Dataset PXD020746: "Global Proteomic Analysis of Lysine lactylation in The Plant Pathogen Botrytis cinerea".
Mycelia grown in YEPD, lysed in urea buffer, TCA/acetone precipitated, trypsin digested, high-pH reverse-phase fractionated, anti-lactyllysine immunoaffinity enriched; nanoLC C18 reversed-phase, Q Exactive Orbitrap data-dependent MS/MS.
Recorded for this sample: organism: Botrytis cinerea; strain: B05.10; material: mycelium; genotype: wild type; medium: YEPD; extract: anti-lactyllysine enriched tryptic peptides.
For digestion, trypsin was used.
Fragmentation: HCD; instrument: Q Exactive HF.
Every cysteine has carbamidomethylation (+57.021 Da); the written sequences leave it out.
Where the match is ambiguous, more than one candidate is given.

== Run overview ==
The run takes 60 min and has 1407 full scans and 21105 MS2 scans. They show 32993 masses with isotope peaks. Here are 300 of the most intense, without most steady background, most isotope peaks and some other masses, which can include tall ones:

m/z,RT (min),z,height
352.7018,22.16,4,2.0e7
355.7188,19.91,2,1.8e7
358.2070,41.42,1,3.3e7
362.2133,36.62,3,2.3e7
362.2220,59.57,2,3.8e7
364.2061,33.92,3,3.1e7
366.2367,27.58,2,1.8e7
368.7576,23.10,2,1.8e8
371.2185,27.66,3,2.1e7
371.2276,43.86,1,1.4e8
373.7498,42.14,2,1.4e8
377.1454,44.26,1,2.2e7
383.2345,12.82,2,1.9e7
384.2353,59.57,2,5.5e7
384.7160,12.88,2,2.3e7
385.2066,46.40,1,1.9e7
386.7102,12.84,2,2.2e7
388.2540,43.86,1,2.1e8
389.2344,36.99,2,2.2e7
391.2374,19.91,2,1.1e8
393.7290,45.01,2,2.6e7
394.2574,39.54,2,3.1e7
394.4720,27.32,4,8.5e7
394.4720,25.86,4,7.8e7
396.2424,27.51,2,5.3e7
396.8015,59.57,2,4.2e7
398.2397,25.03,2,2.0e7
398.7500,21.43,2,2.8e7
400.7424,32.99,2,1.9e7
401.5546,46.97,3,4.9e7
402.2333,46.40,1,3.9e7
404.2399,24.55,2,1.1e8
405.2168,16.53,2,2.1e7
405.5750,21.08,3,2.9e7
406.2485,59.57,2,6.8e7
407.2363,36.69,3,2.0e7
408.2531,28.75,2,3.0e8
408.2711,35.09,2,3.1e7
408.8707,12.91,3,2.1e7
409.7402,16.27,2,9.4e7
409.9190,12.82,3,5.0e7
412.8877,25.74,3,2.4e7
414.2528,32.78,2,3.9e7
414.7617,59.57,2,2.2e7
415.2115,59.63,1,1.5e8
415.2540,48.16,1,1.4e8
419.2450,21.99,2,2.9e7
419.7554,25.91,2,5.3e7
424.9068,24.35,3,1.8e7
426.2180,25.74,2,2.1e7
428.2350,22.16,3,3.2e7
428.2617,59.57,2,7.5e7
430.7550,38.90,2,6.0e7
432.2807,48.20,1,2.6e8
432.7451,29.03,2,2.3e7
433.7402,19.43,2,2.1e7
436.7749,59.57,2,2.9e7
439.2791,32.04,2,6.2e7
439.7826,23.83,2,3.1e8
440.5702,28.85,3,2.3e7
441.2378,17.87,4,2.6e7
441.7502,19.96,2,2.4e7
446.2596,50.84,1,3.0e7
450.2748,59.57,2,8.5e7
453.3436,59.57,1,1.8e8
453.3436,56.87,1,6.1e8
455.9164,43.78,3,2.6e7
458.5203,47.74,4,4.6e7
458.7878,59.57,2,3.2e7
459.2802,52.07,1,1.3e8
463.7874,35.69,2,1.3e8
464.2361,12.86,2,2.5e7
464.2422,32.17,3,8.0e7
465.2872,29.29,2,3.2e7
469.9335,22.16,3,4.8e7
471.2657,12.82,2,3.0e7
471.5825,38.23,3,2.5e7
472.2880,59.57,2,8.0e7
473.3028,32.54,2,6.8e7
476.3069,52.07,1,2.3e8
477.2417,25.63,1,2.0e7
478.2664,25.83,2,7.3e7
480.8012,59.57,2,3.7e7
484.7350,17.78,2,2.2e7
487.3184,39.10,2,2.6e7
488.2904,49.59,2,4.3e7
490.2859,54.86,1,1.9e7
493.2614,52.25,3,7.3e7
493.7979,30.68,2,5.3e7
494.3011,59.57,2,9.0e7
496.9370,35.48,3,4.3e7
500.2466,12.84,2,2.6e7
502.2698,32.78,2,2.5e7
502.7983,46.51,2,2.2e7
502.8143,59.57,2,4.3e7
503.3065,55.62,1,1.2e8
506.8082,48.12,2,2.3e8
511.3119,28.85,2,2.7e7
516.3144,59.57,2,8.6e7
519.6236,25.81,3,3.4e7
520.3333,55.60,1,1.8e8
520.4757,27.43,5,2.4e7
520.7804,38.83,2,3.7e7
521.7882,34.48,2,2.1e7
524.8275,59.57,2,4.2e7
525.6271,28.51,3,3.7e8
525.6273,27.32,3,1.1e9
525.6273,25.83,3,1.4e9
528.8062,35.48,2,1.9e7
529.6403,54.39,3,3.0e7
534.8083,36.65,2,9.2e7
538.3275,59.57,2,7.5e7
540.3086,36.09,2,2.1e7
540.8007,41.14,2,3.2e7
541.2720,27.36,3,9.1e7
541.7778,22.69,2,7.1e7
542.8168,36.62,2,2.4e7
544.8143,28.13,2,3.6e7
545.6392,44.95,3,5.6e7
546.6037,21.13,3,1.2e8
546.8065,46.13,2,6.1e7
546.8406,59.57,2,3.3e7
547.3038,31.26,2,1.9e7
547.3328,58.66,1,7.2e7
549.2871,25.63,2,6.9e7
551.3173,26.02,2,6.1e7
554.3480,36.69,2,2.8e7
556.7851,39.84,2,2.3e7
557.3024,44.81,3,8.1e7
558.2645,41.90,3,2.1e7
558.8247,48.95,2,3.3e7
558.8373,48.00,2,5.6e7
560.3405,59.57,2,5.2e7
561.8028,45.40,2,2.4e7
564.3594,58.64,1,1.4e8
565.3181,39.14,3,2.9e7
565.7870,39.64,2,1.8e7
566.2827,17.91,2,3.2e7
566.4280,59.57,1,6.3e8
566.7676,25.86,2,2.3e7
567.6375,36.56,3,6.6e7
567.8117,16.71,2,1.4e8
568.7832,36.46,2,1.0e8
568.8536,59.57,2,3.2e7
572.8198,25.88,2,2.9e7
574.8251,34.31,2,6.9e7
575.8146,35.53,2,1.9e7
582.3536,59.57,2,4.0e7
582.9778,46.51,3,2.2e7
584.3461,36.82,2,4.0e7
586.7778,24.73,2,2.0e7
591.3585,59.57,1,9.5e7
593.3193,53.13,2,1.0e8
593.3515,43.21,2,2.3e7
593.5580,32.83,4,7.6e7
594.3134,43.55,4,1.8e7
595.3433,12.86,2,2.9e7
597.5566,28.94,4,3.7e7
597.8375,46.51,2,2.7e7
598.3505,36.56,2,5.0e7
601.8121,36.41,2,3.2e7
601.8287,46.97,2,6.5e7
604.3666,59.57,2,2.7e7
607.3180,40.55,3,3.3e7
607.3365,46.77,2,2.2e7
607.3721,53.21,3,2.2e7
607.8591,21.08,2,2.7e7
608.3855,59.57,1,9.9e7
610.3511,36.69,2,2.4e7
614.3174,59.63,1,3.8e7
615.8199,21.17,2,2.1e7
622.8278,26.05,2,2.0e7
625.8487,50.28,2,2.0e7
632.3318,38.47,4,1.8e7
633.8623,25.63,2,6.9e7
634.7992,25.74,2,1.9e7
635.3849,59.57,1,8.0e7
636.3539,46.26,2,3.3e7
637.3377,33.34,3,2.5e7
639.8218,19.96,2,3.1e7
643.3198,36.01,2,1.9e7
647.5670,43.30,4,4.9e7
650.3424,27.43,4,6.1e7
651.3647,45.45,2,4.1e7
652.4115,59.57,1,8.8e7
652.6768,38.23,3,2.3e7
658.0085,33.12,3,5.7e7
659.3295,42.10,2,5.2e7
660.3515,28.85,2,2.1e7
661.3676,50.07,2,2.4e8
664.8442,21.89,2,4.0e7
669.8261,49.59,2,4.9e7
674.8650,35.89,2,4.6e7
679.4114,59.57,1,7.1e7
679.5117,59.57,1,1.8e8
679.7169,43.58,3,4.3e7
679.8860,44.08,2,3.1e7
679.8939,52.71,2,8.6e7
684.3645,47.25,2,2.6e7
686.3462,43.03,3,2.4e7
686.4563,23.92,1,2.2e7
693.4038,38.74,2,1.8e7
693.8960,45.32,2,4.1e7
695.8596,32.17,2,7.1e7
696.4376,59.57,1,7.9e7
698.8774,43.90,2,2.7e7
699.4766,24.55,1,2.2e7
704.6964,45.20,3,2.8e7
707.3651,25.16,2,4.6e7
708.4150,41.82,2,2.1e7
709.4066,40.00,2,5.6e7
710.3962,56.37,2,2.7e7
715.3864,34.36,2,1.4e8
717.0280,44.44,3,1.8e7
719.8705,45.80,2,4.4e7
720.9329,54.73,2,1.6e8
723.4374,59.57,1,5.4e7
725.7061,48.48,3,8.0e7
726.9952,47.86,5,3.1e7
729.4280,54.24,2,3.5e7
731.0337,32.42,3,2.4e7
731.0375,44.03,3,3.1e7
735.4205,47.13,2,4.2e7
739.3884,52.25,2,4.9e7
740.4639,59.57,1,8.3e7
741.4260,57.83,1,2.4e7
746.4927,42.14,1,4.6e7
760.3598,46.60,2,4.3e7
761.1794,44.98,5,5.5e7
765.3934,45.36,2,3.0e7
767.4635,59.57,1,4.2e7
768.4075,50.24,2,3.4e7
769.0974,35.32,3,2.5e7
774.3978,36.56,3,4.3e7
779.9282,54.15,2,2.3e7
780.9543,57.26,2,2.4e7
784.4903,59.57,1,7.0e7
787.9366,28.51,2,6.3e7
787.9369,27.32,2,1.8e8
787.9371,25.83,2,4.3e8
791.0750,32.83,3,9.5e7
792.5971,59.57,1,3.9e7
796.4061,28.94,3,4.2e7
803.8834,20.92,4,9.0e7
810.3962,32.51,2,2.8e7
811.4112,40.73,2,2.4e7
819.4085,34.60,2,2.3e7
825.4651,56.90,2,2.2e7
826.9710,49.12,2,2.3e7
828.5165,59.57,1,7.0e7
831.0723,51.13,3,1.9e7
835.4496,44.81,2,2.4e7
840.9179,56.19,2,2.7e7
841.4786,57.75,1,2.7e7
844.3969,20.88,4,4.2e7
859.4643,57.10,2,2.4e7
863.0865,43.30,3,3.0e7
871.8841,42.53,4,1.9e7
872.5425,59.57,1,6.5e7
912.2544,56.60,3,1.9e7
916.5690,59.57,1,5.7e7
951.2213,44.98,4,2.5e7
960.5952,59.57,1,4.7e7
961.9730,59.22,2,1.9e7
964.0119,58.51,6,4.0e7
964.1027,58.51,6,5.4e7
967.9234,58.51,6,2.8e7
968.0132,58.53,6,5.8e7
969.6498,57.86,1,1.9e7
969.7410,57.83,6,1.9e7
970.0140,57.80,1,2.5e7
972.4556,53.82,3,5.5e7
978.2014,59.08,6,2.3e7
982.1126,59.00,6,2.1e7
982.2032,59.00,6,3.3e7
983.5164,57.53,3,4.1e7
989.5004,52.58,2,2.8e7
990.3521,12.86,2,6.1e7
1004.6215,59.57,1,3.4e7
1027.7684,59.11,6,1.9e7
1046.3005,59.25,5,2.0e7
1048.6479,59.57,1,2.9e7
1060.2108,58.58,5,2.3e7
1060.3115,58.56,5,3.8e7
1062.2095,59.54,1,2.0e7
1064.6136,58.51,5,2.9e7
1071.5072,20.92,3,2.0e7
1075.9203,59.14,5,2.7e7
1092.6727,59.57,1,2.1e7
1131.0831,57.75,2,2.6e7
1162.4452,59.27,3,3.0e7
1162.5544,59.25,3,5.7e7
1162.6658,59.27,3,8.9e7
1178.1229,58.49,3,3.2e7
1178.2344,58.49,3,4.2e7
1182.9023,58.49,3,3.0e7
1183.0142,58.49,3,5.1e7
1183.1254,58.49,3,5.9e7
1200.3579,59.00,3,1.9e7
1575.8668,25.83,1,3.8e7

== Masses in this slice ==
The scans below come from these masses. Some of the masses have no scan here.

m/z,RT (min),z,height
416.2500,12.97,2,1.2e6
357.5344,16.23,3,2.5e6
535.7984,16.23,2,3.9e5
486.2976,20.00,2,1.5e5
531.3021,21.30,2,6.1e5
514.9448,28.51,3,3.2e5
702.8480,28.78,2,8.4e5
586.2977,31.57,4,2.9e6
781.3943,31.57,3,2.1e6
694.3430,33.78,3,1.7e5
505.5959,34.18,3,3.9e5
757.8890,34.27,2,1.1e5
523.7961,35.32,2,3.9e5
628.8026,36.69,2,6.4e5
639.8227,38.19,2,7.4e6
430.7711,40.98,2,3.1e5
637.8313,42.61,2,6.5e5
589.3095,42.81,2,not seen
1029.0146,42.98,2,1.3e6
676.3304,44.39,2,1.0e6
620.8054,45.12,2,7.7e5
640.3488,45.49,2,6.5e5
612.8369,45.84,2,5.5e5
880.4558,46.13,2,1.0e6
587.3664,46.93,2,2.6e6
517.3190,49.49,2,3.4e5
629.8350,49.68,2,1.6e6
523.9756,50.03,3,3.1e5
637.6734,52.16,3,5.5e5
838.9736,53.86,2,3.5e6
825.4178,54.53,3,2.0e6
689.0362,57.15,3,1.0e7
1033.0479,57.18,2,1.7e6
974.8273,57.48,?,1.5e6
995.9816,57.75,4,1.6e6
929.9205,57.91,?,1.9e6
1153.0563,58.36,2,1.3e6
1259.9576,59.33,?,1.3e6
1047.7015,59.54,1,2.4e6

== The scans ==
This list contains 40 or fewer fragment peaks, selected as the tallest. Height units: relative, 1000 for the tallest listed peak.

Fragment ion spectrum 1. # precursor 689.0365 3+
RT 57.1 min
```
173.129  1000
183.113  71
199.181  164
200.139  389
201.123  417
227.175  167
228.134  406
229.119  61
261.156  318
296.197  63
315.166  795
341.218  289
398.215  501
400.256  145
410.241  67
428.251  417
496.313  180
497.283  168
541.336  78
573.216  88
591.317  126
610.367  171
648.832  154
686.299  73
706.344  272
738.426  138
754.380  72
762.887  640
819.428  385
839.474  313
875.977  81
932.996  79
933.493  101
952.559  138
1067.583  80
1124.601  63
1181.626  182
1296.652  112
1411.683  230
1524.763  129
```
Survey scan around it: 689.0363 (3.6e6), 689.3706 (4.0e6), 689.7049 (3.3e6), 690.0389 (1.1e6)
Peak labels:
261.16 y2 +NK
398.22 y3 +H
497.28 y4 +V
610.37 y5 +L
738.43 y6 +Q
839.47 y7 +T
952.56 y8 +L
1067.58 y9 +D
1124.60 y10 +G
1181.63 y11 +G
591.32 y11++
1296.65 y12 +D
648.83 y12++
1411.68 y13 +D
706.34 y13++
1524.76 y14 +L
762.89 y14++
819.43 y15++ +I
875.98 y16++ +L
933.00 y17++ +N
201.12 b2 +SL
315.17 b3 +N
428.25 b4 +L
541.34 b5 +I
754.38 y14-NH3++
183.11 b2-H2O
410.24 b4-H2O
173.13 a2
400.26 a4
199.18 LI-CO internal
200.14 LN-CO internal
227.18 LI internal
228.13 LN internal
229.12 LD internal
341.22 LNL internal
933.49 y17++ isotope
First choice: SLNLILDDGGDLTQLVHNK
Match probability: 99%
Could also be: n/a

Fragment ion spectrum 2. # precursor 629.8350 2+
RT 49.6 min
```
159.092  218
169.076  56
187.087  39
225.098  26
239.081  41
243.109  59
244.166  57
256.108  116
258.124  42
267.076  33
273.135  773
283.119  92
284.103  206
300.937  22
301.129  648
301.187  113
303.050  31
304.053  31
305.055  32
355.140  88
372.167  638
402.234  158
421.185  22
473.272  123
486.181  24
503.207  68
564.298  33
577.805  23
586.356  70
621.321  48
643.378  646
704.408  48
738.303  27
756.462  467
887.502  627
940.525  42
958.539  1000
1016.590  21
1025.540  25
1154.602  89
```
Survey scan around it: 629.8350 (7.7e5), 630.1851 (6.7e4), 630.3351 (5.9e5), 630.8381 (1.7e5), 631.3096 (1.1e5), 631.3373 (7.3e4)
Peak labels:
244.17 y2 +PK
301.19 y3 +G
402.23 y4 +T
473.27 y5 +A
586.36 y6 +L
643.38 y7 +G
756.46 y8 +I
887.50 y9 +M
958.54 y10 +A
301.13 b2 +NW
372.17 b3 +A
503.21 b4 +M
940.53 y10-H2O
564.30 y11-NH3++
283.12 b2-H2O
284.10 b2-NH3
355.14 b3-NH3
486.18 b4-NH3
273.14 a2
621.32 prec-NH3++
258.12 WA internal
159.09 imm(W)
First choice: NWAMIGLATGPK
Match probability: 99%
Could also be: n/a

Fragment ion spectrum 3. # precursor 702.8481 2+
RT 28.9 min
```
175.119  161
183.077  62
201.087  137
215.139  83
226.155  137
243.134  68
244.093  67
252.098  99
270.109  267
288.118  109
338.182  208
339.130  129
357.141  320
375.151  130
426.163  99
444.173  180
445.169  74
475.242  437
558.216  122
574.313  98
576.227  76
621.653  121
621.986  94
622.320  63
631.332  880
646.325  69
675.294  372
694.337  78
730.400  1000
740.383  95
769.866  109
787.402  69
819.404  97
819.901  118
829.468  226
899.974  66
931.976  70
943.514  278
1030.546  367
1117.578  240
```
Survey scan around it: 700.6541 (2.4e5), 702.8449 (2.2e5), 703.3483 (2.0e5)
Peak labels:
175.12 y1 +R
338.18 y2 +Y
475.24 y3 +H
574.31 y4 +V
631.33 y5 +G
730.40 y6 +V
829.47 y7 +V
943.51 y8 +N
1030.55 y9 +S
1117.58 y10 +S
646.33 y12++ +SS
201.09 b2 +[Acetyl]-AS
288.12 b3 +S
375.15 b4 +S
576.23 b6 +SN
675.29 b7 +V
183.08 b2-H2O
270.11 b3-H2O
357.14 b4-H2O
444.17 b5-H2O
558.22 b6-H2O
694.34 prec-NH3++
First choice: [Acetyl]-ASSSSNVVGVHYR
Match probability: 99%
Could also be: n/a

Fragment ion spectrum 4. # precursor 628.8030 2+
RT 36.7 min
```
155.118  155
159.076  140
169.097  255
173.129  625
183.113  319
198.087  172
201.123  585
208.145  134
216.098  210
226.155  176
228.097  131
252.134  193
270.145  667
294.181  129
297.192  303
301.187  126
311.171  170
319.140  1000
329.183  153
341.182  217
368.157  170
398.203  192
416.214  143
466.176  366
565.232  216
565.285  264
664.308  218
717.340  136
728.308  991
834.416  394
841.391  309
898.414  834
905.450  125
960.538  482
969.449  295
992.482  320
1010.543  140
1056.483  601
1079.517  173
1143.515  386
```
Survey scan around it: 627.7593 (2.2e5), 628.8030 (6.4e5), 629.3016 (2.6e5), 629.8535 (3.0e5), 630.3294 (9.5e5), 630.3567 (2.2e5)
Peak labels:
319.14 y2 +HY
466.18 y3 +M[Oxidation]
728.31 y5 +VY
841.39 y6 +L
898.41 y7 +G
969.45 y8 +A
1056.48 y9 +S
1143.52 y10 +S
201.12 b2 +LS
416.21 b5 +SAG
664.31 y5-CH4SO
834.42 y7-CH4SO
905.45 y8-CH4SO
992.48 y9-CH4SO
1079.52 y10-CH4SO
183.11 b2-H2O
270.15 b3-H2O
341.18 b4-H2O
398.20 b5-H2O
173.13 a2
159.08 SA internal
198.09 SAG-H2O internal
216.10 SAG internal
329.18 SAGL internal
First choice: LSSAGLVYM[Oxidation]HY
Match probability: 99%
Could also be: n/a

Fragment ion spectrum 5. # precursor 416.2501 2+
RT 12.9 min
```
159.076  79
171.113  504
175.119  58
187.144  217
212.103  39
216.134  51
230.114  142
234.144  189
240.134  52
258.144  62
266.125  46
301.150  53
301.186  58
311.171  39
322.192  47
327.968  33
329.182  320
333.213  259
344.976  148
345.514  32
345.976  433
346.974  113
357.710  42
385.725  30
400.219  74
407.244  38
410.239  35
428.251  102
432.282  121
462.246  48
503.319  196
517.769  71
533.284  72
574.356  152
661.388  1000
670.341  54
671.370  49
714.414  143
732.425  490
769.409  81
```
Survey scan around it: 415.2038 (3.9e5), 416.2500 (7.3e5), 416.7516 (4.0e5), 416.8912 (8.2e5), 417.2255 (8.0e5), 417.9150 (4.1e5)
Peak labels:
234.14 y2 +SK
333.21 y3 +V
432.28 y4 +V
503.32 y5 +A
574.36 y6 +A
661.39 y7 +S
732.43 y8 +A
171.11 b2 +VA
258.14 b3 +S
329.18 b4 +A
400.22 b5 +A
216.13 y2-H2O
322.19 y7-H2O++
714.41 y8-H2O
357.71 y8-H2O++
240.13 b3-H2O
311.17 b4-H2O
301.19 a4
407.24 prec-H2O++
159.08 AS internal
212.10 ASA-H2O internal
230.11 ASA internal
301.15 ASAA internal
First choice: VASAAVVSK
Match probability: 99%
Could also be: n/a

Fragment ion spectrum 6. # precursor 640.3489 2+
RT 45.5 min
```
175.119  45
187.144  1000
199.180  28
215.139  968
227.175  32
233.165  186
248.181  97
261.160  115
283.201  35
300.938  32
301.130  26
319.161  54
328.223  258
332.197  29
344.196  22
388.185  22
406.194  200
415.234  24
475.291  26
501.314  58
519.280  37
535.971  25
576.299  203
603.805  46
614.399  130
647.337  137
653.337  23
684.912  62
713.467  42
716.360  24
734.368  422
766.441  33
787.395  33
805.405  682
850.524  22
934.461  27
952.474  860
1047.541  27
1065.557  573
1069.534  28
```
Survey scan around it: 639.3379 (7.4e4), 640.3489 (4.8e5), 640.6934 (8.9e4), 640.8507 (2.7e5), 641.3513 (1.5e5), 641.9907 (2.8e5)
Peak labels:
319.16 y3 +GDK
406.19 y4 +S
519.28 y5 +I
576.30 y6 +G
647.34 y7 +A
734.37 y8 +S
805.41 y9 +A
952.47 y10 +F
1065.56 y11 +L
215.14 b2 +TL
328.22 b3 +L
475.29 b4 +F
388.19 y4-H2O
716.36 y8-H2O
787.40 y9-H2O
934.46 y10-H2O
1047.54 y11-H2O
187.14 a2
199.18 LL-CO internal
227.18 LL internal
233.17 LF-CO internal
261.16 LF internal
332.20 LFA internal
First choice: TLLFASAGISGDK
Match probability: 99%
Could also be: n/a

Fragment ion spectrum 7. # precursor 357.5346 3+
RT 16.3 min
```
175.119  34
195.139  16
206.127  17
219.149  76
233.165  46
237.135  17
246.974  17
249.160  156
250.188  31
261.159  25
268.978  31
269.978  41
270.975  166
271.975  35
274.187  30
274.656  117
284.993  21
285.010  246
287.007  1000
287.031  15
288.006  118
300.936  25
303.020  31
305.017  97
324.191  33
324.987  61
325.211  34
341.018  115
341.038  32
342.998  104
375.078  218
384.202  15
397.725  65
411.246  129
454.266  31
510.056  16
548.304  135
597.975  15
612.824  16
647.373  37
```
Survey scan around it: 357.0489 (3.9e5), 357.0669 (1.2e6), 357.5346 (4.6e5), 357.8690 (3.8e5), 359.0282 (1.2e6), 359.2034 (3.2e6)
Peak labels:
175.12 y1 +R
274.19 y2 +V
411.25 y3 +H
206.13 y3++
548.30 y4 +H
274.66 y4++
647.37 y5 +V
324.19 y5++
397.73 y6++ +F
454.27 y7++ +I
249.16 a2
384.20 FVH internal
First choice: YIFVHHVR
Match probability: 99%
Could also be: n/a

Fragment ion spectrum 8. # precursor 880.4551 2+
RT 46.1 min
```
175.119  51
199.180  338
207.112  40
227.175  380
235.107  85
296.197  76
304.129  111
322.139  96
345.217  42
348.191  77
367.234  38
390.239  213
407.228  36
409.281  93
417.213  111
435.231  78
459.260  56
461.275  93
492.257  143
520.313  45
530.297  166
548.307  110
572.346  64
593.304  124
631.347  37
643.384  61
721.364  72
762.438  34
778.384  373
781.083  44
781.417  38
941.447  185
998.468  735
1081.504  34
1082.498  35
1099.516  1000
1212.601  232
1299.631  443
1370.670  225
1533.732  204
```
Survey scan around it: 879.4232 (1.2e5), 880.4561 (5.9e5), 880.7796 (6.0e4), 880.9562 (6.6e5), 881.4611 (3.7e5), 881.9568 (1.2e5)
Peak labels:
175.12 y1 +R
435.23 y3 +PY
492.26 y4 +G
593.30 y5 +T
721.36 y6 +Q
778.38 y7 +G
941.45 y8 +Y
998.47 y9 +G
1099.52 y10 +T
1212.60 y11 +I
1299.63 y12 +S
1370.67 y13 +A
1533.73 y14 +Y
227.18 b2 +LI
390.24 b3 +Y
461.28 b4 +A
548.31 b5 +S
762.44 b7 +IT
1081.50 y10-H2O
1082.50 y10-NH3
530.30 b5-H2O
643.38 b6-H2O
199.18 a2
520.31 a5
207.11 YA-CO internal
235.11 YA internal
304.13 YAS-H2O internal
322.14 YAS internal
348.19 IYA internal
First choice: LIYASITGYGQTGPYR
Match probability: 99%
Could also be: n/a

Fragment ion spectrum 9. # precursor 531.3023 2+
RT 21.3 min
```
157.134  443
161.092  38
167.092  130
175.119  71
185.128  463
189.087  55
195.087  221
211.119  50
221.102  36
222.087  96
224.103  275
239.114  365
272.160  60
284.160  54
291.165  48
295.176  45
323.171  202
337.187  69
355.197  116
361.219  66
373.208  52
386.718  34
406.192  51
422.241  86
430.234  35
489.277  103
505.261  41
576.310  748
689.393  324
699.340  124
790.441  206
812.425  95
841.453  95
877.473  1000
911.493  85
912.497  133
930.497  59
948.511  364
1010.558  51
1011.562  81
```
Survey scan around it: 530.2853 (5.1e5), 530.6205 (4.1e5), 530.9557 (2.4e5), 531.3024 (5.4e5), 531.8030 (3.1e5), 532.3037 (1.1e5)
Peak labels:
175.12 y1 +R
361.22 y3 +SV
489.28 y4 +Q
576.31 y5 +S
689.39 y6 +I
790.44 y7 +T
877.47 y8 +S
948.51 y9 +A
185.13 b2 +IA
272.16 b3 +S
373.21 b4 +T
386.72 y7-H2O++
430.23 y8-H2O++
930.50 y9-H2O
355.20 b4-H2O
157.13 a2
161.09 ST-CO internal
189.09 ST internal
First choice: IASTISQSVR
Match probability: 99%
Could also be: n/a

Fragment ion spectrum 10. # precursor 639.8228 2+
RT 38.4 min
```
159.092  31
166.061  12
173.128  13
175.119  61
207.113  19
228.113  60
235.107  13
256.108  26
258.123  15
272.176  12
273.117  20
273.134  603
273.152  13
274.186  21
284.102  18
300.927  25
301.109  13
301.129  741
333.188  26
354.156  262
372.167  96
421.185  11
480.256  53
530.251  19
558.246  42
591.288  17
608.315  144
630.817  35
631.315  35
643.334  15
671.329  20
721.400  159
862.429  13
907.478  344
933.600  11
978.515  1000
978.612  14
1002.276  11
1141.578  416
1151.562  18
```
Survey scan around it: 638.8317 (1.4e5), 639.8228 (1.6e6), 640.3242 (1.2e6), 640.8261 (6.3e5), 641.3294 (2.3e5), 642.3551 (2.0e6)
Peak labels:
175.12 y1 +R
333.19 y3 +AS
480.26 y4 +F
608.32 y5 +Q
721.40 y6 +I
907.48 y7 +W
978.52 y8 +A
1141.58 y9 +Y
301.13 b2 +HY
372.17 b3 +A
558.25 b4 +W
671.33 b5 +I
591.29 y5-NH3
354.16 b3-H2O
273.13 a2
530.25 a4
643.33 a5
630.82 prec-H2O++
207.11 YA-CO internal
235.11 YA internal
258.12 AW internal
421.19 YAW internal
159.09 imm(W)
631.32 prec-H2O++ isotope
First choice: HYAWIQFASR
Match probability: 99%
Could also be: n/a

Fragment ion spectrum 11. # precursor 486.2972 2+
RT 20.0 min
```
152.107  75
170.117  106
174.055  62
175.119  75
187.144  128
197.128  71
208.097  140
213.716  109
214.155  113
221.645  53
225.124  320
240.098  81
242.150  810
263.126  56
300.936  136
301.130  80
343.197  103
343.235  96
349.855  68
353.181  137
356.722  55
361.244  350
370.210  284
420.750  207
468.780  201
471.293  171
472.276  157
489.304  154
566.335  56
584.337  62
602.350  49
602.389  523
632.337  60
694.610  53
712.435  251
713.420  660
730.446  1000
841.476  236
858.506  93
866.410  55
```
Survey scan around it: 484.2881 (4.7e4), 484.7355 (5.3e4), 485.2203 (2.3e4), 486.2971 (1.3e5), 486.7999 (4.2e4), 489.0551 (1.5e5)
Peak labels:
361.24 y2 +K[hydroxyisobutyryl]K
489.30 y3 +Q
602.39 y4 +L
730.45 y5 +Q
858.51 y6 +Q
242.15 b2 +LQ
370.21 b3 +Q
343.24 y2-H2O
471.29 y3-H2O
472.28 y3-NH3
713.42 y5-NH3
841.48 y6-NH3
225.12 b2-NH3
353.18 b3-NH3
214.16 a2
343.20 QK[hydroxyisobutyryl] internal
584.34 QLQK[hydroxyisobutyryl] internal
First choice: LQQLQK[hydroxyisobutyryl]K
Match probability: 60%
Could also be: LQQLQKK[hydroxyisobutyryl] (prob. 30%)
The peaks do not settle the modification site.

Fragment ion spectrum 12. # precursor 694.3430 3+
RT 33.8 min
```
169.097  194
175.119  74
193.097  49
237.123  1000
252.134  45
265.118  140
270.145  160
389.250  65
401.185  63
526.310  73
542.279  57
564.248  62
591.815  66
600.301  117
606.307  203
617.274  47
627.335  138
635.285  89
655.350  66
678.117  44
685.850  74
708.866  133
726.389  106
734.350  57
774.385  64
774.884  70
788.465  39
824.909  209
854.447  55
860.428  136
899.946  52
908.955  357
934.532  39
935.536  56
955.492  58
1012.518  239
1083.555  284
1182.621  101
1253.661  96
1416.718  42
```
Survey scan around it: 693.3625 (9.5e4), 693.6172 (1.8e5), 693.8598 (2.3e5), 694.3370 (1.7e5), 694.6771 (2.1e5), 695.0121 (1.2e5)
Peak labels:
175.12 y1 +R
389.25 y2 +K[hydroxyisobutyryl]
526.31 y3 +H
655.35 y4 +E
726.39 y5 +A
854.45 y6 +Q
955.49 y7 +T
1012.52 y8 +G
1083.56 y9 +A
542.28 y9++
1182.62 y10 +V
591.82 y10++
1253.66 y11 +A
627.34 y11++
1416.72 y12 +Y
708.87 y12++
774.39 y13++ +M
824.91 y14++ +T
860.43 y15++ +A
908.96 y16++ +P
606.31 y16+++
265.12 b2 +TY
899.95 y16-H2O++
237.12 a2
169.10 PA internal
252.13 PAT-H2O internal
270.15 PAT internal
401.19 PATM internal
564.25 PATMY internal
635.29 PATMYA internal
774.88 y13++ isotope
First choice: TYPATMYAVAGTQAEHK[hydroxyisobutyryl]R
Match probability: 90%
Could also be: n/a

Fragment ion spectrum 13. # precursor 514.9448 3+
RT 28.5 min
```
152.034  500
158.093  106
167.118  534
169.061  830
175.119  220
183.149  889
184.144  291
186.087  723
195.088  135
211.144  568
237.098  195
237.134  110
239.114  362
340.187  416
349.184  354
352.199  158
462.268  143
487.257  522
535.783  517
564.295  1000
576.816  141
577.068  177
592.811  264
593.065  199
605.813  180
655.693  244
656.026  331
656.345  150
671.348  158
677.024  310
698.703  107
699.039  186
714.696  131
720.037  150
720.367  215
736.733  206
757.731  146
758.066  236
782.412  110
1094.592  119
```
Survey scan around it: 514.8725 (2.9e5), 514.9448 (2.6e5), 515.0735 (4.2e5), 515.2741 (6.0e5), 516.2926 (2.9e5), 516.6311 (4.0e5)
Peak labels: -
First choice: no peptide assigned

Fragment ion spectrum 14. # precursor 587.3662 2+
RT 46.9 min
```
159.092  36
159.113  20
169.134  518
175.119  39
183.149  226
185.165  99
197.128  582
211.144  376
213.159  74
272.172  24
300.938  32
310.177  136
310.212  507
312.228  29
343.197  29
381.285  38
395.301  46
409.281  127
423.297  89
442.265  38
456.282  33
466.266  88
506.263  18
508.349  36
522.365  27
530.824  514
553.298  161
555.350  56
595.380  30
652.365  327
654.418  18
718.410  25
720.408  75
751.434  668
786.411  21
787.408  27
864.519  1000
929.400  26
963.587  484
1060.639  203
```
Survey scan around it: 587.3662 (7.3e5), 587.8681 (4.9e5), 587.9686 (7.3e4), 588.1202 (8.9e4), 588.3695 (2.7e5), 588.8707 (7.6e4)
Peak labels:
310.18 y2 +YK
466.27 y4 +GV
553.30 y5 +S
652.37 y6 +V
751.43 y7 +V
864.52 y8 +I
963.59 y9 +V
1060.64 y10 +P
530.82 y10++
211.14 b2 +IP
310.21 b3 +V
423.30 b4 +I
522.37 b5 +V
183.15 a2
395.30 a4
169.13 PV-CO internal
185.17 VI-CO internal
197.13 PV internal
213.16 VI internal
312.23 VIV internal
343.20 VVSG internal
409.28 PVIV internal
508.35 PVIVV internal
595.38 PVIVVS internal
First choice: IPVIVVSGVYK
Match probability: 99%
Could also be: n/a

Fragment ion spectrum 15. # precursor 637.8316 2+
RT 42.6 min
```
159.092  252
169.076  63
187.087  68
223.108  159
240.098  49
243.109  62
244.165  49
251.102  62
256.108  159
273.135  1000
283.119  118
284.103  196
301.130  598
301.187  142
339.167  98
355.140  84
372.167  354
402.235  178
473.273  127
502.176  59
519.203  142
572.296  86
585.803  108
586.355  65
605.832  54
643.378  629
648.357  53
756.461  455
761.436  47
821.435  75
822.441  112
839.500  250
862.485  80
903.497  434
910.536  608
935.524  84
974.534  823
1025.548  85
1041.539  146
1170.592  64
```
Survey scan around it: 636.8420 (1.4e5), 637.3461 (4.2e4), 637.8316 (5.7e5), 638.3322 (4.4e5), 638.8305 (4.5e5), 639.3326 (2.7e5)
Relative to scan 2, the neutral mass is about 15.99 Da heavier. Recurring here: that scan's b3, y2, y3, y4, y5, y6, y7 and y8. Moved by the same mass: that scan's b4 to 519.20, y9 to 903.50, y10 to 974.53.
Peak labels:
244.17 y2 +PK
301.19 y3 +G
402.24 y4 +T
473.27 y5 +A
586.36 y6 +L
643.38 y7 +G
756.46 y8 +I
903.50 y9 +M[Oxidation]
974.53 y10 +A
301.13 b2 +NW
372.17 b3 +A
519.20 b4 +M[Oxidation]
839.50 y9-CH4SO
910.54 y10-CH4SO
572.30 y11-NH3++
283.12 b2-H2O
284.10 b2-NH3
355.14 b3-NH3
502.18 b4-NH3
273.14 a2
605.83 prec-CH4SO++
159.09 imm(W)
First choice: NWAM[Oxidation]IGLATGPK
Match probability: 99%
Could also be: n/a

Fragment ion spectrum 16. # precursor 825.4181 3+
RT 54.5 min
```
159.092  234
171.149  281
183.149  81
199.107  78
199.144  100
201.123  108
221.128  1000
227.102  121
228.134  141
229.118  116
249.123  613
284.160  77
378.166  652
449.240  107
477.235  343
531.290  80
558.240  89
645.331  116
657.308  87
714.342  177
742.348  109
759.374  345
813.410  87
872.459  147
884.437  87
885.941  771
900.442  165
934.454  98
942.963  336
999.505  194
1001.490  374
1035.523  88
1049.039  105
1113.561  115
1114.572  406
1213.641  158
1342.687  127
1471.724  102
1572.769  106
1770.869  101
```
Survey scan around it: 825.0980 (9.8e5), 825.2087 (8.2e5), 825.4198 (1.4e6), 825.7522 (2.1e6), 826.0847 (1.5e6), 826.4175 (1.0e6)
Peak labels:
714.34 y6
813.41 y7 +V
900.44 y8 +S
1001.49 y9 +T
1114.57 y10 +I
1213.64 y11 +V
1342.69 y12 +E
1471.72 y13 +E
1572.77 y14 +T
1770.87 y16 +PT
885.94 y16++
942.96 y17++ +N
999.51 y18++ +I
1049.04 y19++ +V
1113.56 y20++ +E
249.12 b2 +TF
378.17 b3 +E
477.24 b4 +V
934.45 y17-NH3++
221.13 a2
449.24 a4
199.11 PT internal
201.12 EV-CO internal
228.13 IN internal
229.12 EV internal
558.24 PTTEE internal
657.31 PTTEEV internal
First choice: TFEVINPTTEEVITSVHEATEK
Match probability: 99%
Could also be: n/a

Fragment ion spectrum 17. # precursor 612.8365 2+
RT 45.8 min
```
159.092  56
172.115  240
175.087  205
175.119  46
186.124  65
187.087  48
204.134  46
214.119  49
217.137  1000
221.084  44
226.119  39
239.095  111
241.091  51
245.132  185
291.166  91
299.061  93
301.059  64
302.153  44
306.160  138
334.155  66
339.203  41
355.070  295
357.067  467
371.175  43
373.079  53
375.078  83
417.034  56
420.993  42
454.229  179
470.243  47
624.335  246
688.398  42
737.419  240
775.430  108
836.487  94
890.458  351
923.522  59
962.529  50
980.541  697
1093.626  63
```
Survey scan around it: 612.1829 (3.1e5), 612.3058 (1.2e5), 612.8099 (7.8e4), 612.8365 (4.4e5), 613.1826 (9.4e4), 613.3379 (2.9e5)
Peak labels:
204.13 y2 +GK
291.17 y3 +S
454.23 y4 +Y
624.34 y6 +GI
737.42 y7 +I
836.49 y8 +V
923.52 y9 +S
980.54 y10 +G
1093.63 y11 +I
245.13 b2 +MI
302.15 b3 +G
186.12 y2-H2O
962.53 y10-H2O
371.18 b4-H2O
470.24 b5-H2O
217.14 a2
First choice: MIGSVIGIYSGK
Match probability: 99%
Could also be: n/a

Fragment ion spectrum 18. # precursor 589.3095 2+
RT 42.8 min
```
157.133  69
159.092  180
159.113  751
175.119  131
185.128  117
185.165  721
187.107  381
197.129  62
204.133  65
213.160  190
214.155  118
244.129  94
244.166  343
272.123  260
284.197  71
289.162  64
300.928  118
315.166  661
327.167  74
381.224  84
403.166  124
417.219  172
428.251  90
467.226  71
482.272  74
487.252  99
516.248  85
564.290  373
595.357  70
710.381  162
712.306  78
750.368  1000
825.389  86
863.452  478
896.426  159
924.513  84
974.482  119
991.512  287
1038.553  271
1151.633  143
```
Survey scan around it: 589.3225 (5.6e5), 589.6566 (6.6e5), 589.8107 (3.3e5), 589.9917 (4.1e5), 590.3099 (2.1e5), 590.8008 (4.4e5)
Peak labels:
175.12 y1 +R
289.16 y2 +N
417.22 y3 +Q
564.29 y4 +F
750.37 y5 +W
863.45 y6 +I
991.51 y7 +Q
187.11 b2 +SV
315.17 b3 +Q
428.25 b4 +I
974.48 y7-NH3
159.11 a2
159.09 imm(W)
First choice: SVQIWFQNR
Match probability: 99%
Could also be: n/a

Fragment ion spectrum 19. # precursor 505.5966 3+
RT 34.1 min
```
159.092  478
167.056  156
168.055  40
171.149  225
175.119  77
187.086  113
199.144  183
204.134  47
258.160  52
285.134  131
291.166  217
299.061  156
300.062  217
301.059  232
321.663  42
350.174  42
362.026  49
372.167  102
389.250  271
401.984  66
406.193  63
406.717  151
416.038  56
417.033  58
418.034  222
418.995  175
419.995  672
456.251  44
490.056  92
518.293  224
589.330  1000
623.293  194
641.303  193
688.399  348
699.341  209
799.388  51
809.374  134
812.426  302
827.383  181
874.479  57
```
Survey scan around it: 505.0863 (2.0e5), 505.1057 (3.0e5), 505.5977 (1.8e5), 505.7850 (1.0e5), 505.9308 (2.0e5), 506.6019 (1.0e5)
Peak labels:
175.12 y1 +R
389.25 y2 +K[hydroxyisobutyryl]
518.29 y3 +E
589.33 y4 +A
688.40 y5 +V
874.48 y6 +W
285.13 b2 +FH
372.17 b3 +S
641.30 b6 +PTA
827.38 b7 +W
623.29 b6-H2O
809.37 b7-H2O
799.39 a7
159.09 imm(W)
First choice: FHSPTAWVAEK[hydroxyisobutyryl]R
Match probability: 90%
Could also be: n/a

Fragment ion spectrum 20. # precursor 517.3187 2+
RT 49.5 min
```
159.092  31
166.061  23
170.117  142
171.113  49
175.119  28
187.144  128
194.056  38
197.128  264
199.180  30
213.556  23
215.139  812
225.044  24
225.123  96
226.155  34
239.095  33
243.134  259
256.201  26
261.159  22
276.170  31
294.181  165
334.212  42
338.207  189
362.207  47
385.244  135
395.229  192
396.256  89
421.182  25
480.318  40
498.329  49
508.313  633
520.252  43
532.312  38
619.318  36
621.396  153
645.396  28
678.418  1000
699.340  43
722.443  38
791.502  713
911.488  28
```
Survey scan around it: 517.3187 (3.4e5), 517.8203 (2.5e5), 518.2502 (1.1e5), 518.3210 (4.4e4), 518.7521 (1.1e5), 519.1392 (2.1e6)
Peak labels:
294.18 y2 +FK
508.31 y3 +K[hydroxyisobutyryl]
621.40 y4 +I
678.42 y5 +G
791.50 y6 +L
396.26 y6++
243.13 b2 +EI
276.17 y2-H2O
225.12 b2-H2O
338.21 b3-H2O
395.23 b4-H2O
722.44 b6-H2O
215.14 a2
171.11 LG internal
334.21 K[hydroxyisobutyryl]F-CO internal
362.21 K[hydroxyisobutyryl]F internal
385.24 GIK[hydroxyisobutyryl] internal
498.33 LGIK[hydroxyisobutyryl] internal
532.31 GIK[hydroxyisobutyryl]F internal
First choice: EILGIK[hydroxyisobutyryl]FK
Match probability: 90%
Could also be: n/a

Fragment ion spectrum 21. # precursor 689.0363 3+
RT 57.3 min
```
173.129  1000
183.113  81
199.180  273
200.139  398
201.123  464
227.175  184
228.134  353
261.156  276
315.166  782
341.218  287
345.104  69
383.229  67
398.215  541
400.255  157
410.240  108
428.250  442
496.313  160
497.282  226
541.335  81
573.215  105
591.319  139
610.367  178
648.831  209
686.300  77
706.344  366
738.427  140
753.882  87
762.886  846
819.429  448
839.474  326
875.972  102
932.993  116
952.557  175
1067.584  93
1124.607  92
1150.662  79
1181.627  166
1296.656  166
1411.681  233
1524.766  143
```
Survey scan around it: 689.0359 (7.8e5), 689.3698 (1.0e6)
The same precursor as scan 1 and at about the same time. Shared peaks include that scan's y12++, y13, y13++, y14, y14++, y15++, y16++ and y17++.
Peak labels:
261.16 y2 +NK
398.22 y3 +H
497.28 y4 +V
610.37 y5 +L
738.43 y6 +Q
839.47 y7 +T
952.56 y8 +L
1067.58 y9 +D
1124.61 y10 +G
1181.63 y11 +G
591.32 y11++
1296.66 y12 +D
648.83 y12++
1411.68 y13 +D
706.34 y13++
1524.77 y14 +L
762.89 y14++
819.43 y15++ +I
875.97 y16++ +L
932.99 y17++ +N
201.12 b2 +SL
315.17 b3 +N
428.25 b4 +L
541.34 b5 +I
753.88 y14-H2O++
183.11 b2-H2O
410.24 b4-H2O
173.13 a2
400.26 a4
199.18 LI-CO internal
200.14 LN-CO internal
227.18 LI internal
228.13 LN internal
341.22 LNL internal
345.10 DDGG internal
First choice: SLNLILDDGGDLTQLVHNK
Match probability: 99%
Could also be: n/a

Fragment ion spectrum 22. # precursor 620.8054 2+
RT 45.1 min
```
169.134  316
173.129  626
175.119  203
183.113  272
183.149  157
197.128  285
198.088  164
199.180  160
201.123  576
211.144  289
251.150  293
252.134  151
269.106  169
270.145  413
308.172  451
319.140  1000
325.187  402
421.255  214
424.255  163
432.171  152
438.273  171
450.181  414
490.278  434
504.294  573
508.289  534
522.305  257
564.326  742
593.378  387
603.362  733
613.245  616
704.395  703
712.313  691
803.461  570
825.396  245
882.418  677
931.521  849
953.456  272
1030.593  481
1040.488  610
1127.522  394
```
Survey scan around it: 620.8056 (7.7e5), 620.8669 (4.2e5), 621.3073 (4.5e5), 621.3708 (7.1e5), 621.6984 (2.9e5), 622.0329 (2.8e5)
Compared with scan 4, the neutral mass is about 16.00 Da lighter. Shared peaks include scan 4's b2 and y2. Moved by the same mass: that scan's y3 to 450.18, y5 to 712.31, y6 to 825.40, y7 to 882.42, y8 to 953.46.
Peak labels:
319.14 y2 +HY
450.18 y3 +M
613.25 y4 +Y
712.31 y5 +V
825.40 y6 +L
882.42 y7 +G
953.46 y8 +A
1040.49 y9 +S
1127.52 y10 +S
201.12 b2 +LS
432.17 y3-H2O
183.11 b2-H2O
270.15 b3-H2O
173.13 a2
269.11 MH internal
First choice: LSSAGLVYMHY
Match probability: 99%
Could also be: n/a

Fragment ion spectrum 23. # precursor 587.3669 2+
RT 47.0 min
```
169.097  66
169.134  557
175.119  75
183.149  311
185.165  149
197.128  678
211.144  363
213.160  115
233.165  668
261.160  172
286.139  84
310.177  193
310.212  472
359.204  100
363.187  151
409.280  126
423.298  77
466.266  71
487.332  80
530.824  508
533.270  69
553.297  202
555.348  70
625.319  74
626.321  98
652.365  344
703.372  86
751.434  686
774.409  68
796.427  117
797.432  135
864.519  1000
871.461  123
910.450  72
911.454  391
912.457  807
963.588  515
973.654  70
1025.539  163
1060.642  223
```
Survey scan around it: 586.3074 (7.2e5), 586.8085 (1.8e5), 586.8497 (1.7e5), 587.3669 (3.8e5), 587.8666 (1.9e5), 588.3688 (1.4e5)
The same precursor as scan 14 and at about the same time. Recurring here: that scan's y4, y5, y6, y7, y8, y9, y10 and y10++.
Peak labels:
310.18 y2 +YK
466.27 y4 +GV
553.30 y5 +S
652.37 y6 +V
751.43 y7 +V
864.52 y8 +I
963.59 y9 +V
1060.64 y10 +P
530.82 y10++
211.14 b2 +IP
310.21 b3 +V
423.30 b4 +I
183.15 a2
169.13 PV-CO internal
185.17 VI-CO internal
197.13 PV internal
213.16 VI internal
409.28 PVIV internal
First choice: IPVIVVSGVYK
Match probability: 99%
Could also be: n/a

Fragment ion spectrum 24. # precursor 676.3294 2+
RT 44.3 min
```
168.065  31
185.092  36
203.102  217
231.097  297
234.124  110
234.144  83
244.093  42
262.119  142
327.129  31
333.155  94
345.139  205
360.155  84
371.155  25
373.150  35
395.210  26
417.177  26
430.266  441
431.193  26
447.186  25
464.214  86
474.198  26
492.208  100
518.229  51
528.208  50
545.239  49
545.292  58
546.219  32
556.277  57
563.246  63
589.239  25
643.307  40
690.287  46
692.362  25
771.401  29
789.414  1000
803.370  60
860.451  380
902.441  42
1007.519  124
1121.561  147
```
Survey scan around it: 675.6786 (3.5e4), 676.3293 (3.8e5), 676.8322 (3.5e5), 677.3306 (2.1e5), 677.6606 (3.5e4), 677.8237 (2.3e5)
Peak labels:
234.14 y2 +SK
430.27 y4 +PV
545.29 y5 +D
692.36 y6 +F
789.41 y7 +P
395.21 y7++
860.45 y8 +A
1007.52 y9 +F
1121.56 y10 +N
231.10 b2 +TE
345.14 b3 +N
492.21 b4 +F
563.25 b5 +A
771.40 y7-H2O
327.13 b3-H2O
474.20 b4-H2O
545.24 b5-H2O
546.22 b5-NH3
203.10 a2
464.21 a4
234.12 NF-CO internal
244.09 EN internal
262.12 NF internal
333.16 NFA internal
360.16 PFD internal
431.19 APFD internal
556.28 PFDPV internal
643.31 PFDPVS internal
First choice: TENFAPFDPVSK
Match probability: 99%
Could also be: n/a

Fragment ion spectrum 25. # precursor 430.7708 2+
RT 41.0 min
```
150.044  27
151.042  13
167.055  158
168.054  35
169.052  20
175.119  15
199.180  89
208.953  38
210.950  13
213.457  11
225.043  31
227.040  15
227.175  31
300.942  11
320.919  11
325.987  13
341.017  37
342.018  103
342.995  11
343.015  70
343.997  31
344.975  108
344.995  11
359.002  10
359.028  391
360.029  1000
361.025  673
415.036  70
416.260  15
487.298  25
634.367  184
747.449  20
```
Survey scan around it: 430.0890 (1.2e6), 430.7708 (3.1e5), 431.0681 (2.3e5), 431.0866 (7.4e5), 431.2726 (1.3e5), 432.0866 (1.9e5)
Peak labels:
175.12 y1 +R
416.26 y3 +LQ
487.30 y4 +A
634.37 y5 +F
747.45 y6 +I
227.18 b2 +II
199.18 a2
First choice: IIFALQR
Match probability: 30%
Could also be: LLFAIQR (prob. 30%); LIFAIQR (prob. 30%)
I/L variants: identical fragment masses.

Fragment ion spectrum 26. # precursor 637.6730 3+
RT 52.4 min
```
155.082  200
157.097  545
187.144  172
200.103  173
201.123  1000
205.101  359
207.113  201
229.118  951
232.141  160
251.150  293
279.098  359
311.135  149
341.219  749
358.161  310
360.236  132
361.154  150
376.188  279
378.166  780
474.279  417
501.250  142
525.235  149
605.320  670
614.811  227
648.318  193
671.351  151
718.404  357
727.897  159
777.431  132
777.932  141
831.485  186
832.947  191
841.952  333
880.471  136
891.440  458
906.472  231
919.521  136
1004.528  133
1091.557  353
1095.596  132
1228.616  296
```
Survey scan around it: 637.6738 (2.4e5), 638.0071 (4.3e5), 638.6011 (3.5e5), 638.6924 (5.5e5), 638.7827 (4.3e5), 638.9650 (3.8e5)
Peak labels:
341.22 y3 +PPK
501.25 y4 +C
648.32 y5 +F
891.44 y8 +GSV
1004.53 y9 +I
1091.56 y10 +S
1228.62 y11 +H
614.81 y11++
671.35 y12++ +I
727.90 y13++ +I
777.43 y14++ +V
841.95 y15++ +E
906.47 y16++ +E
229.12 b2 +VE
358.16 b3 +E
832.95 y15-H2O++
201.12 a2
251.15 IH internal
777.93 y14++ isotope
First choice: VEEVIIHSIGSVFCPPK
Match probability: 99%
Could also be: n/a

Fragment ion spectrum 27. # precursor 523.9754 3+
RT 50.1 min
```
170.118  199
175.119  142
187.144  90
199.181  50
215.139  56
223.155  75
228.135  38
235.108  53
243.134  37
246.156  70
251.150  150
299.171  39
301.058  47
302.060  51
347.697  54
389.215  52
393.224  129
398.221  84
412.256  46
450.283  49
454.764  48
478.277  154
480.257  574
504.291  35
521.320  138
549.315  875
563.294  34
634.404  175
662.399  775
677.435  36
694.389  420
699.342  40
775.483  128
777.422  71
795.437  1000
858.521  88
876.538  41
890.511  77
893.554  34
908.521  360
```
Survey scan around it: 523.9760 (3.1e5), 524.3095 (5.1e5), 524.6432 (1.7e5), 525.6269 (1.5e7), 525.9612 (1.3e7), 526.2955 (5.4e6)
Peak labels:
175.12 y1 +R
246.16 y2 +A
393.22 y3 +F
480.26 y4 +S
694.39 y5 +K[hydroxyisobutyryl]
347.70 y5++
795.44 y6 +T
398.22 y6++
908.52 y7 +I
454.76 y7++
251.15 b2 +HL
478.28 b5 +GGL
549.32 b6 +A
662.40 b7 +I
775.48 b8 +I
876.54 b9 +T
777.42 y6-H2O
389.22 y6-H2O++
890.51 y7-H2O
858.52 b9-H2O
223.16 a2
450.28 a5
521.32 a6
634.40 a7
187.14 IT-CO internal
215.14 IT internal
228.14 LGG internal
235.11 SF internal
299.17 GGLA internal
First choice: HLGGLAIITK[hydroxyisobutyryl]SFAR
Match probability: 90%
Could also be: n/a

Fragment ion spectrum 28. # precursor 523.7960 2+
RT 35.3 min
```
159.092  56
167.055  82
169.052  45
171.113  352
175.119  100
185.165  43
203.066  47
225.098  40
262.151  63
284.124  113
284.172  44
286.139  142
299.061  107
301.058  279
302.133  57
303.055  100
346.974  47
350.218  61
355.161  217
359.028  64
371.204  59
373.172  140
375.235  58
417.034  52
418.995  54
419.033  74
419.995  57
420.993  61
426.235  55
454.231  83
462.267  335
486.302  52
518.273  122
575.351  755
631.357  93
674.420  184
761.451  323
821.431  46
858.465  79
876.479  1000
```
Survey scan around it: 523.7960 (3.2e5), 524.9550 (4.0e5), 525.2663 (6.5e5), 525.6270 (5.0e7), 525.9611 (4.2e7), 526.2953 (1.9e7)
Peak labels:
175.12 y1 +R
262.15 y2 +S
375.24 y3 +I
462.27 y4 +S
575.35 y5 +I
674.42 y6 +V
761.45 y7 +S
876.48 y8 +D
171.11 b2 +AV
286.14 b3 +D
373.17 b4 +S
858.47 y8-H2O
355.16 b4-H2O
454.23 b5-H2O
203.07 DS internal
284.12 VDS-H2O internal
302.13 VDS internal
First choice: AVDSVISISR
Match probability: 99%
Could also be: n/a

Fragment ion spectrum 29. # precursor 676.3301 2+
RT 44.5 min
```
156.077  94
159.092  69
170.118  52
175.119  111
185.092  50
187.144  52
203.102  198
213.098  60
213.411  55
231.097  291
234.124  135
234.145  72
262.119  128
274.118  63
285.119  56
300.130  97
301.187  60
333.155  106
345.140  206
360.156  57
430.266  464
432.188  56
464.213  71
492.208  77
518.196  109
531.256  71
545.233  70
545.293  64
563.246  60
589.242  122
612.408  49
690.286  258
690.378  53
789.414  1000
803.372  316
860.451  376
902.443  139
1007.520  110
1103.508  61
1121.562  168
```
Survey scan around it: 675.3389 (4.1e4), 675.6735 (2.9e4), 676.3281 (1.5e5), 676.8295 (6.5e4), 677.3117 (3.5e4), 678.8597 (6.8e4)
Same precursor as scan 24 and at about the same time. Recurring here: scan 24's b5, y2, y4, y5, y7, y8, y9 and y10.
Peak labels:
234.15 y2 +SK
430.27 y4 +PV
545.29 y5 +D
789.41 y7 +PF
860.45 y8 +A
1007.52 y9 +F
1121.56 y10 +N
231.10 b2 +TE
345.14 b3 +N
492.21 b4 +F
563.25 b5 +A
545.23 b5-H2O
203.10 a2
464.21 a4
234.12 NF-CO internal
262.12 NF internal
333.16 NFA internal
360.16 PFD internal
First choice: TENFAPFDPVSK
Match probability: 99%
Could also be: n/a

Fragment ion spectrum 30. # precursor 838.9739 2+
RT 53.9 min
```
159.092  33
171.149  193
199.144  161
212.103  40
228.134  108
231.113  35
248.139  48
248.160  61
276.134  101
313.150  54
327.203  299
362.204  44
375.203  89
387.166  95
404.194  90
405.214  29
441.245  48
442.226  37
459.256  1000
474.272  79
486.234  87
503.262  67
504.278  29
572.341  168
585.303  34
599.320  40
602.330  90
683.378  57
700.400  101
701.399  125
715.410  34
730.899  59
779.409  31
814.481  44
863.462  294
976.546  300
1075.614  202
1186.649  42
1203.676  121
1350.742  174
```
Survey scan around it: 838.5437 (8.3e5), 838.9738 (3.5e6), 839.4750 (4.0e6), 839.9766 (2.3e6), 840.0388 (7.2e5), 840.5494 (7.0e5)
Peak labels:
248.16 y2 +TK
362.20 y3 +N
459.26 y4 +P
572.34 y5 +I
700.40 y6 +Q
863.46 y7 +Y
976.55 y8 +L
1075.61 y9 +V
1203.68 y10 +Q
1350.74 y11 +F
199.14 b2 +VV
327.20 b3 +Q
474.27 b4 +F
602.33 b5 +Q
701.40 b6 +V
814.48 b7 +L
441.25 y4-H2O
442.23 y4-NH3
1186.65 y10-NH3
730.90 y12-H2O++
585.30 b5-NH3
171.15 a2
212.10 PN internal
228.13 VQ internal
248.14 QF-CO internal
276.13 QF internal
313.15 PNT internal
375.20 VQF internal
404.19 QFQ internal
405.21 LYQ internal
503.26 VQFQ internal
504.28 QVLY internal
First choice: VVQFQVLYQIPNTK
Match probability: 99%
Could also be: n/a

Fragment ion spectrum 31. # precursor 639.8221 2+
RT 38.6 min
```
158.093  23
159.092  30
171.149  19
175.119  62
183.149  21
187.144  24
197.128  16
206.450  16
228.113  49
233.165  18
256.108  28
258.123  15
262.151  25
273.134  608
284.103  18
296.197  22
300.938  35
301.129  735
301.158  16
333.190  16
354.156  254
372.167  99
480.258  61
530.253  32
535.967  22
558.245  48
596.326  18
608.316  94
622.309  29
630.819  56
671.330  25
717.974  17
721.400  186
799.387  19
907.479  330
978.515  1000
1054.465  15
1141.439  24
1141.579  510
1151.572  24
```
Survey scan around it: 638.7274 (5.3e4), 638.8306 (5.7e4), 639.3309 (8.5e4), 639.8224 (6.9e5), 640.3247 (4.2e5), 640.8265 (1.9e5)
The same precursor as scan 10 and at about the same time. Shared peaks include scan 10's y1, y3, y4, y5, y6, y7, y8 and y9.
Peak labels:
175.12 y1 +R
262.15 y2 +S
333.19 y3 +A
480.26 y4 +F
608.32 y5 +Q
721.40 y6 +I
907.48 y7 +W
978.52 y8 +A
1141.58 y9 +Y
301.13 b2 +HY
372.17 b3 +A
558.25 b4 +W
671.33 b5 +I
799.39 b6 +Q
158.09 y1-NH3
354.16 b3-H2O
273.13 a2
530.25 a4
630.82 prec-H2O++
258.12 AW internal
159.09 imm(W)
First choice: HYAWIQFASR
Match probability: 99%
Could also be: n/a

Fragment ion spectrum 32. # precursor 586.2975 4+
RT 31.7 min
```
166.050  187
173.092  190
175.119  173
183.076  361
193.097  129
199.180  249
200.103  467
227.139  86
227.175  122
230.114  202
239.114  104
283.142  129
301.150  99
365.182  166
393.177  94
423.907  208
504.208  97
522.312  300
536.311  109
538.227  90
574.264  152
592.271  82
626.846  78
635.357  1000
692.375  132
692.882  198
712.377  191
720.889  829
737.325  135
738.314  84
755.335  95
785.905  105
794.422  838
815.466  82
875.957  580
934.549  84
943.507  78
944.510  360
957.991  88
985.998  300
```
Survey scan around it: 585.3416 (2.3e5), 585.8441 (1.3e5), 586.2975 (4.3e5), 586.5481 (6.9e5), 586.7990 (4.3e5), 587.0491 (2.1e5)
Peak labels:
175.12 y1 +R
522.31 y8++
635.36 y10++ +PE
423.91 y10+++
692.38 y11++ +N
720.89 y12++ +G
794.42 y13++ +F
875.96 y14++ +Y
986.00 y16++ +GY
200.10 b2 +AQ
301.15 b3 +T
592.27 b6 +AGY
755.34 b7 +Y
626.85 y10-NH3++
712.38 y12-NH3++
785.91 y13-NH3++
183.08 b2-NH3
283.14 b3-H2O
574.26 b6-H2O
737.33 b7-H2O
738.31 b7-NH3
173.09 TA internal
230.11 QT internal
393.18 TAGY internal
692.88 y11++ isotope
First choice: AQTAGYYFGNPELRPNKPYR
Match probability: 99%
Could also be: n/a

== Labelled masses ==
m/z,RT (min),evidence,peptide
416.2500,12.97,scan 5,VASAAVVSK
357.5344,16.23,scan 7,YIFVHHVR
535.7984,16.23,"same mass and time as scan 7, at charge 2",YIFVHHVR
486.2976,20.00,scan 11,LQQLQK[hydroxyisobutyryl]K (site uncertain)
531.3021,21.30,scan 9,IASTISQSVR
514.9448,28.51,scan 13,no label
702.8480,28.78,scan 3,[Acetyl]-ASSSSNVVGVHYR
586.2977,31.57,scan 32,AQTAGYYFGNPELRPNKPYR
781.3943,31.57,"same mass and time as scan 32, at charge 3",AQTAGYYFGNPELRPNKPYR
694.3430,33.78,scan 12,TYPATMYAVAGTQAEHK[hydroxyisobutyryl]R
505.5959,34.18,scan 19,FHSPTAWVAEK[hydroxyisobutyryl]R
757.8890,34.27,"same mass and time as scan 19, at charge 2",FHSPTAWVAEK[hydroxyisobutyryl]R
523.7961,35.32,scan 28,AVDSVISISR
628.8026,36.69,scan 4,LSSAGLVYM[Oxidation]HY
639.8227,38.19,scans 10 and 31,HYAWIQFASR
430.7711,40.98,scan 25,IIFALQR (I or L uncertain)
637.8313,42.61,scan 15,NWAM[Oxidation]IGLATGPK
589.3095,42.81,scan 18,SVQIWFQNR
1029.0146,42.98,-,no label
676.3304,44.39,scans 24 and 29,TENFAPFDPVSK
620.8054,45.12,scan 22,LSSAGLVYMHY
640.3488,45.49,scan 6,TLLFASAGISGDK
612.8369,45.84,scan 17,MIGSVIGIYSGK
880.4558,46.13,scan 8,LIYASITGYGQTGPYR
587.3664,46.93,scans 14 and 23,IPVIVVSGVYK
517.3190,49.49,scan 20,EILGIK[hydroxyisobutyryl]FK
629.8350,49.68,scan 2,NWAMIGLATGPK
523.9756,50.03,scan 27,HLGGLAIITK[hydroxyisobutyryl]SFAR
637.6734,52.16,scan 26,VEEVIIHSIGSVFCPPK
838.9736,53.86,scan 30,VVQFQVLYQIPNTK
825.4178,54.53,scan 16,TFEVINPTTEEVITSVHEATEK
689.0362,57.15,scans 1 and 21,SLNLILDDGGDLTQLVHNK
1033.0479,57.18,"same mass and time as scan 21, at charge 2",SLNLILDDGGDLTQLVHNK
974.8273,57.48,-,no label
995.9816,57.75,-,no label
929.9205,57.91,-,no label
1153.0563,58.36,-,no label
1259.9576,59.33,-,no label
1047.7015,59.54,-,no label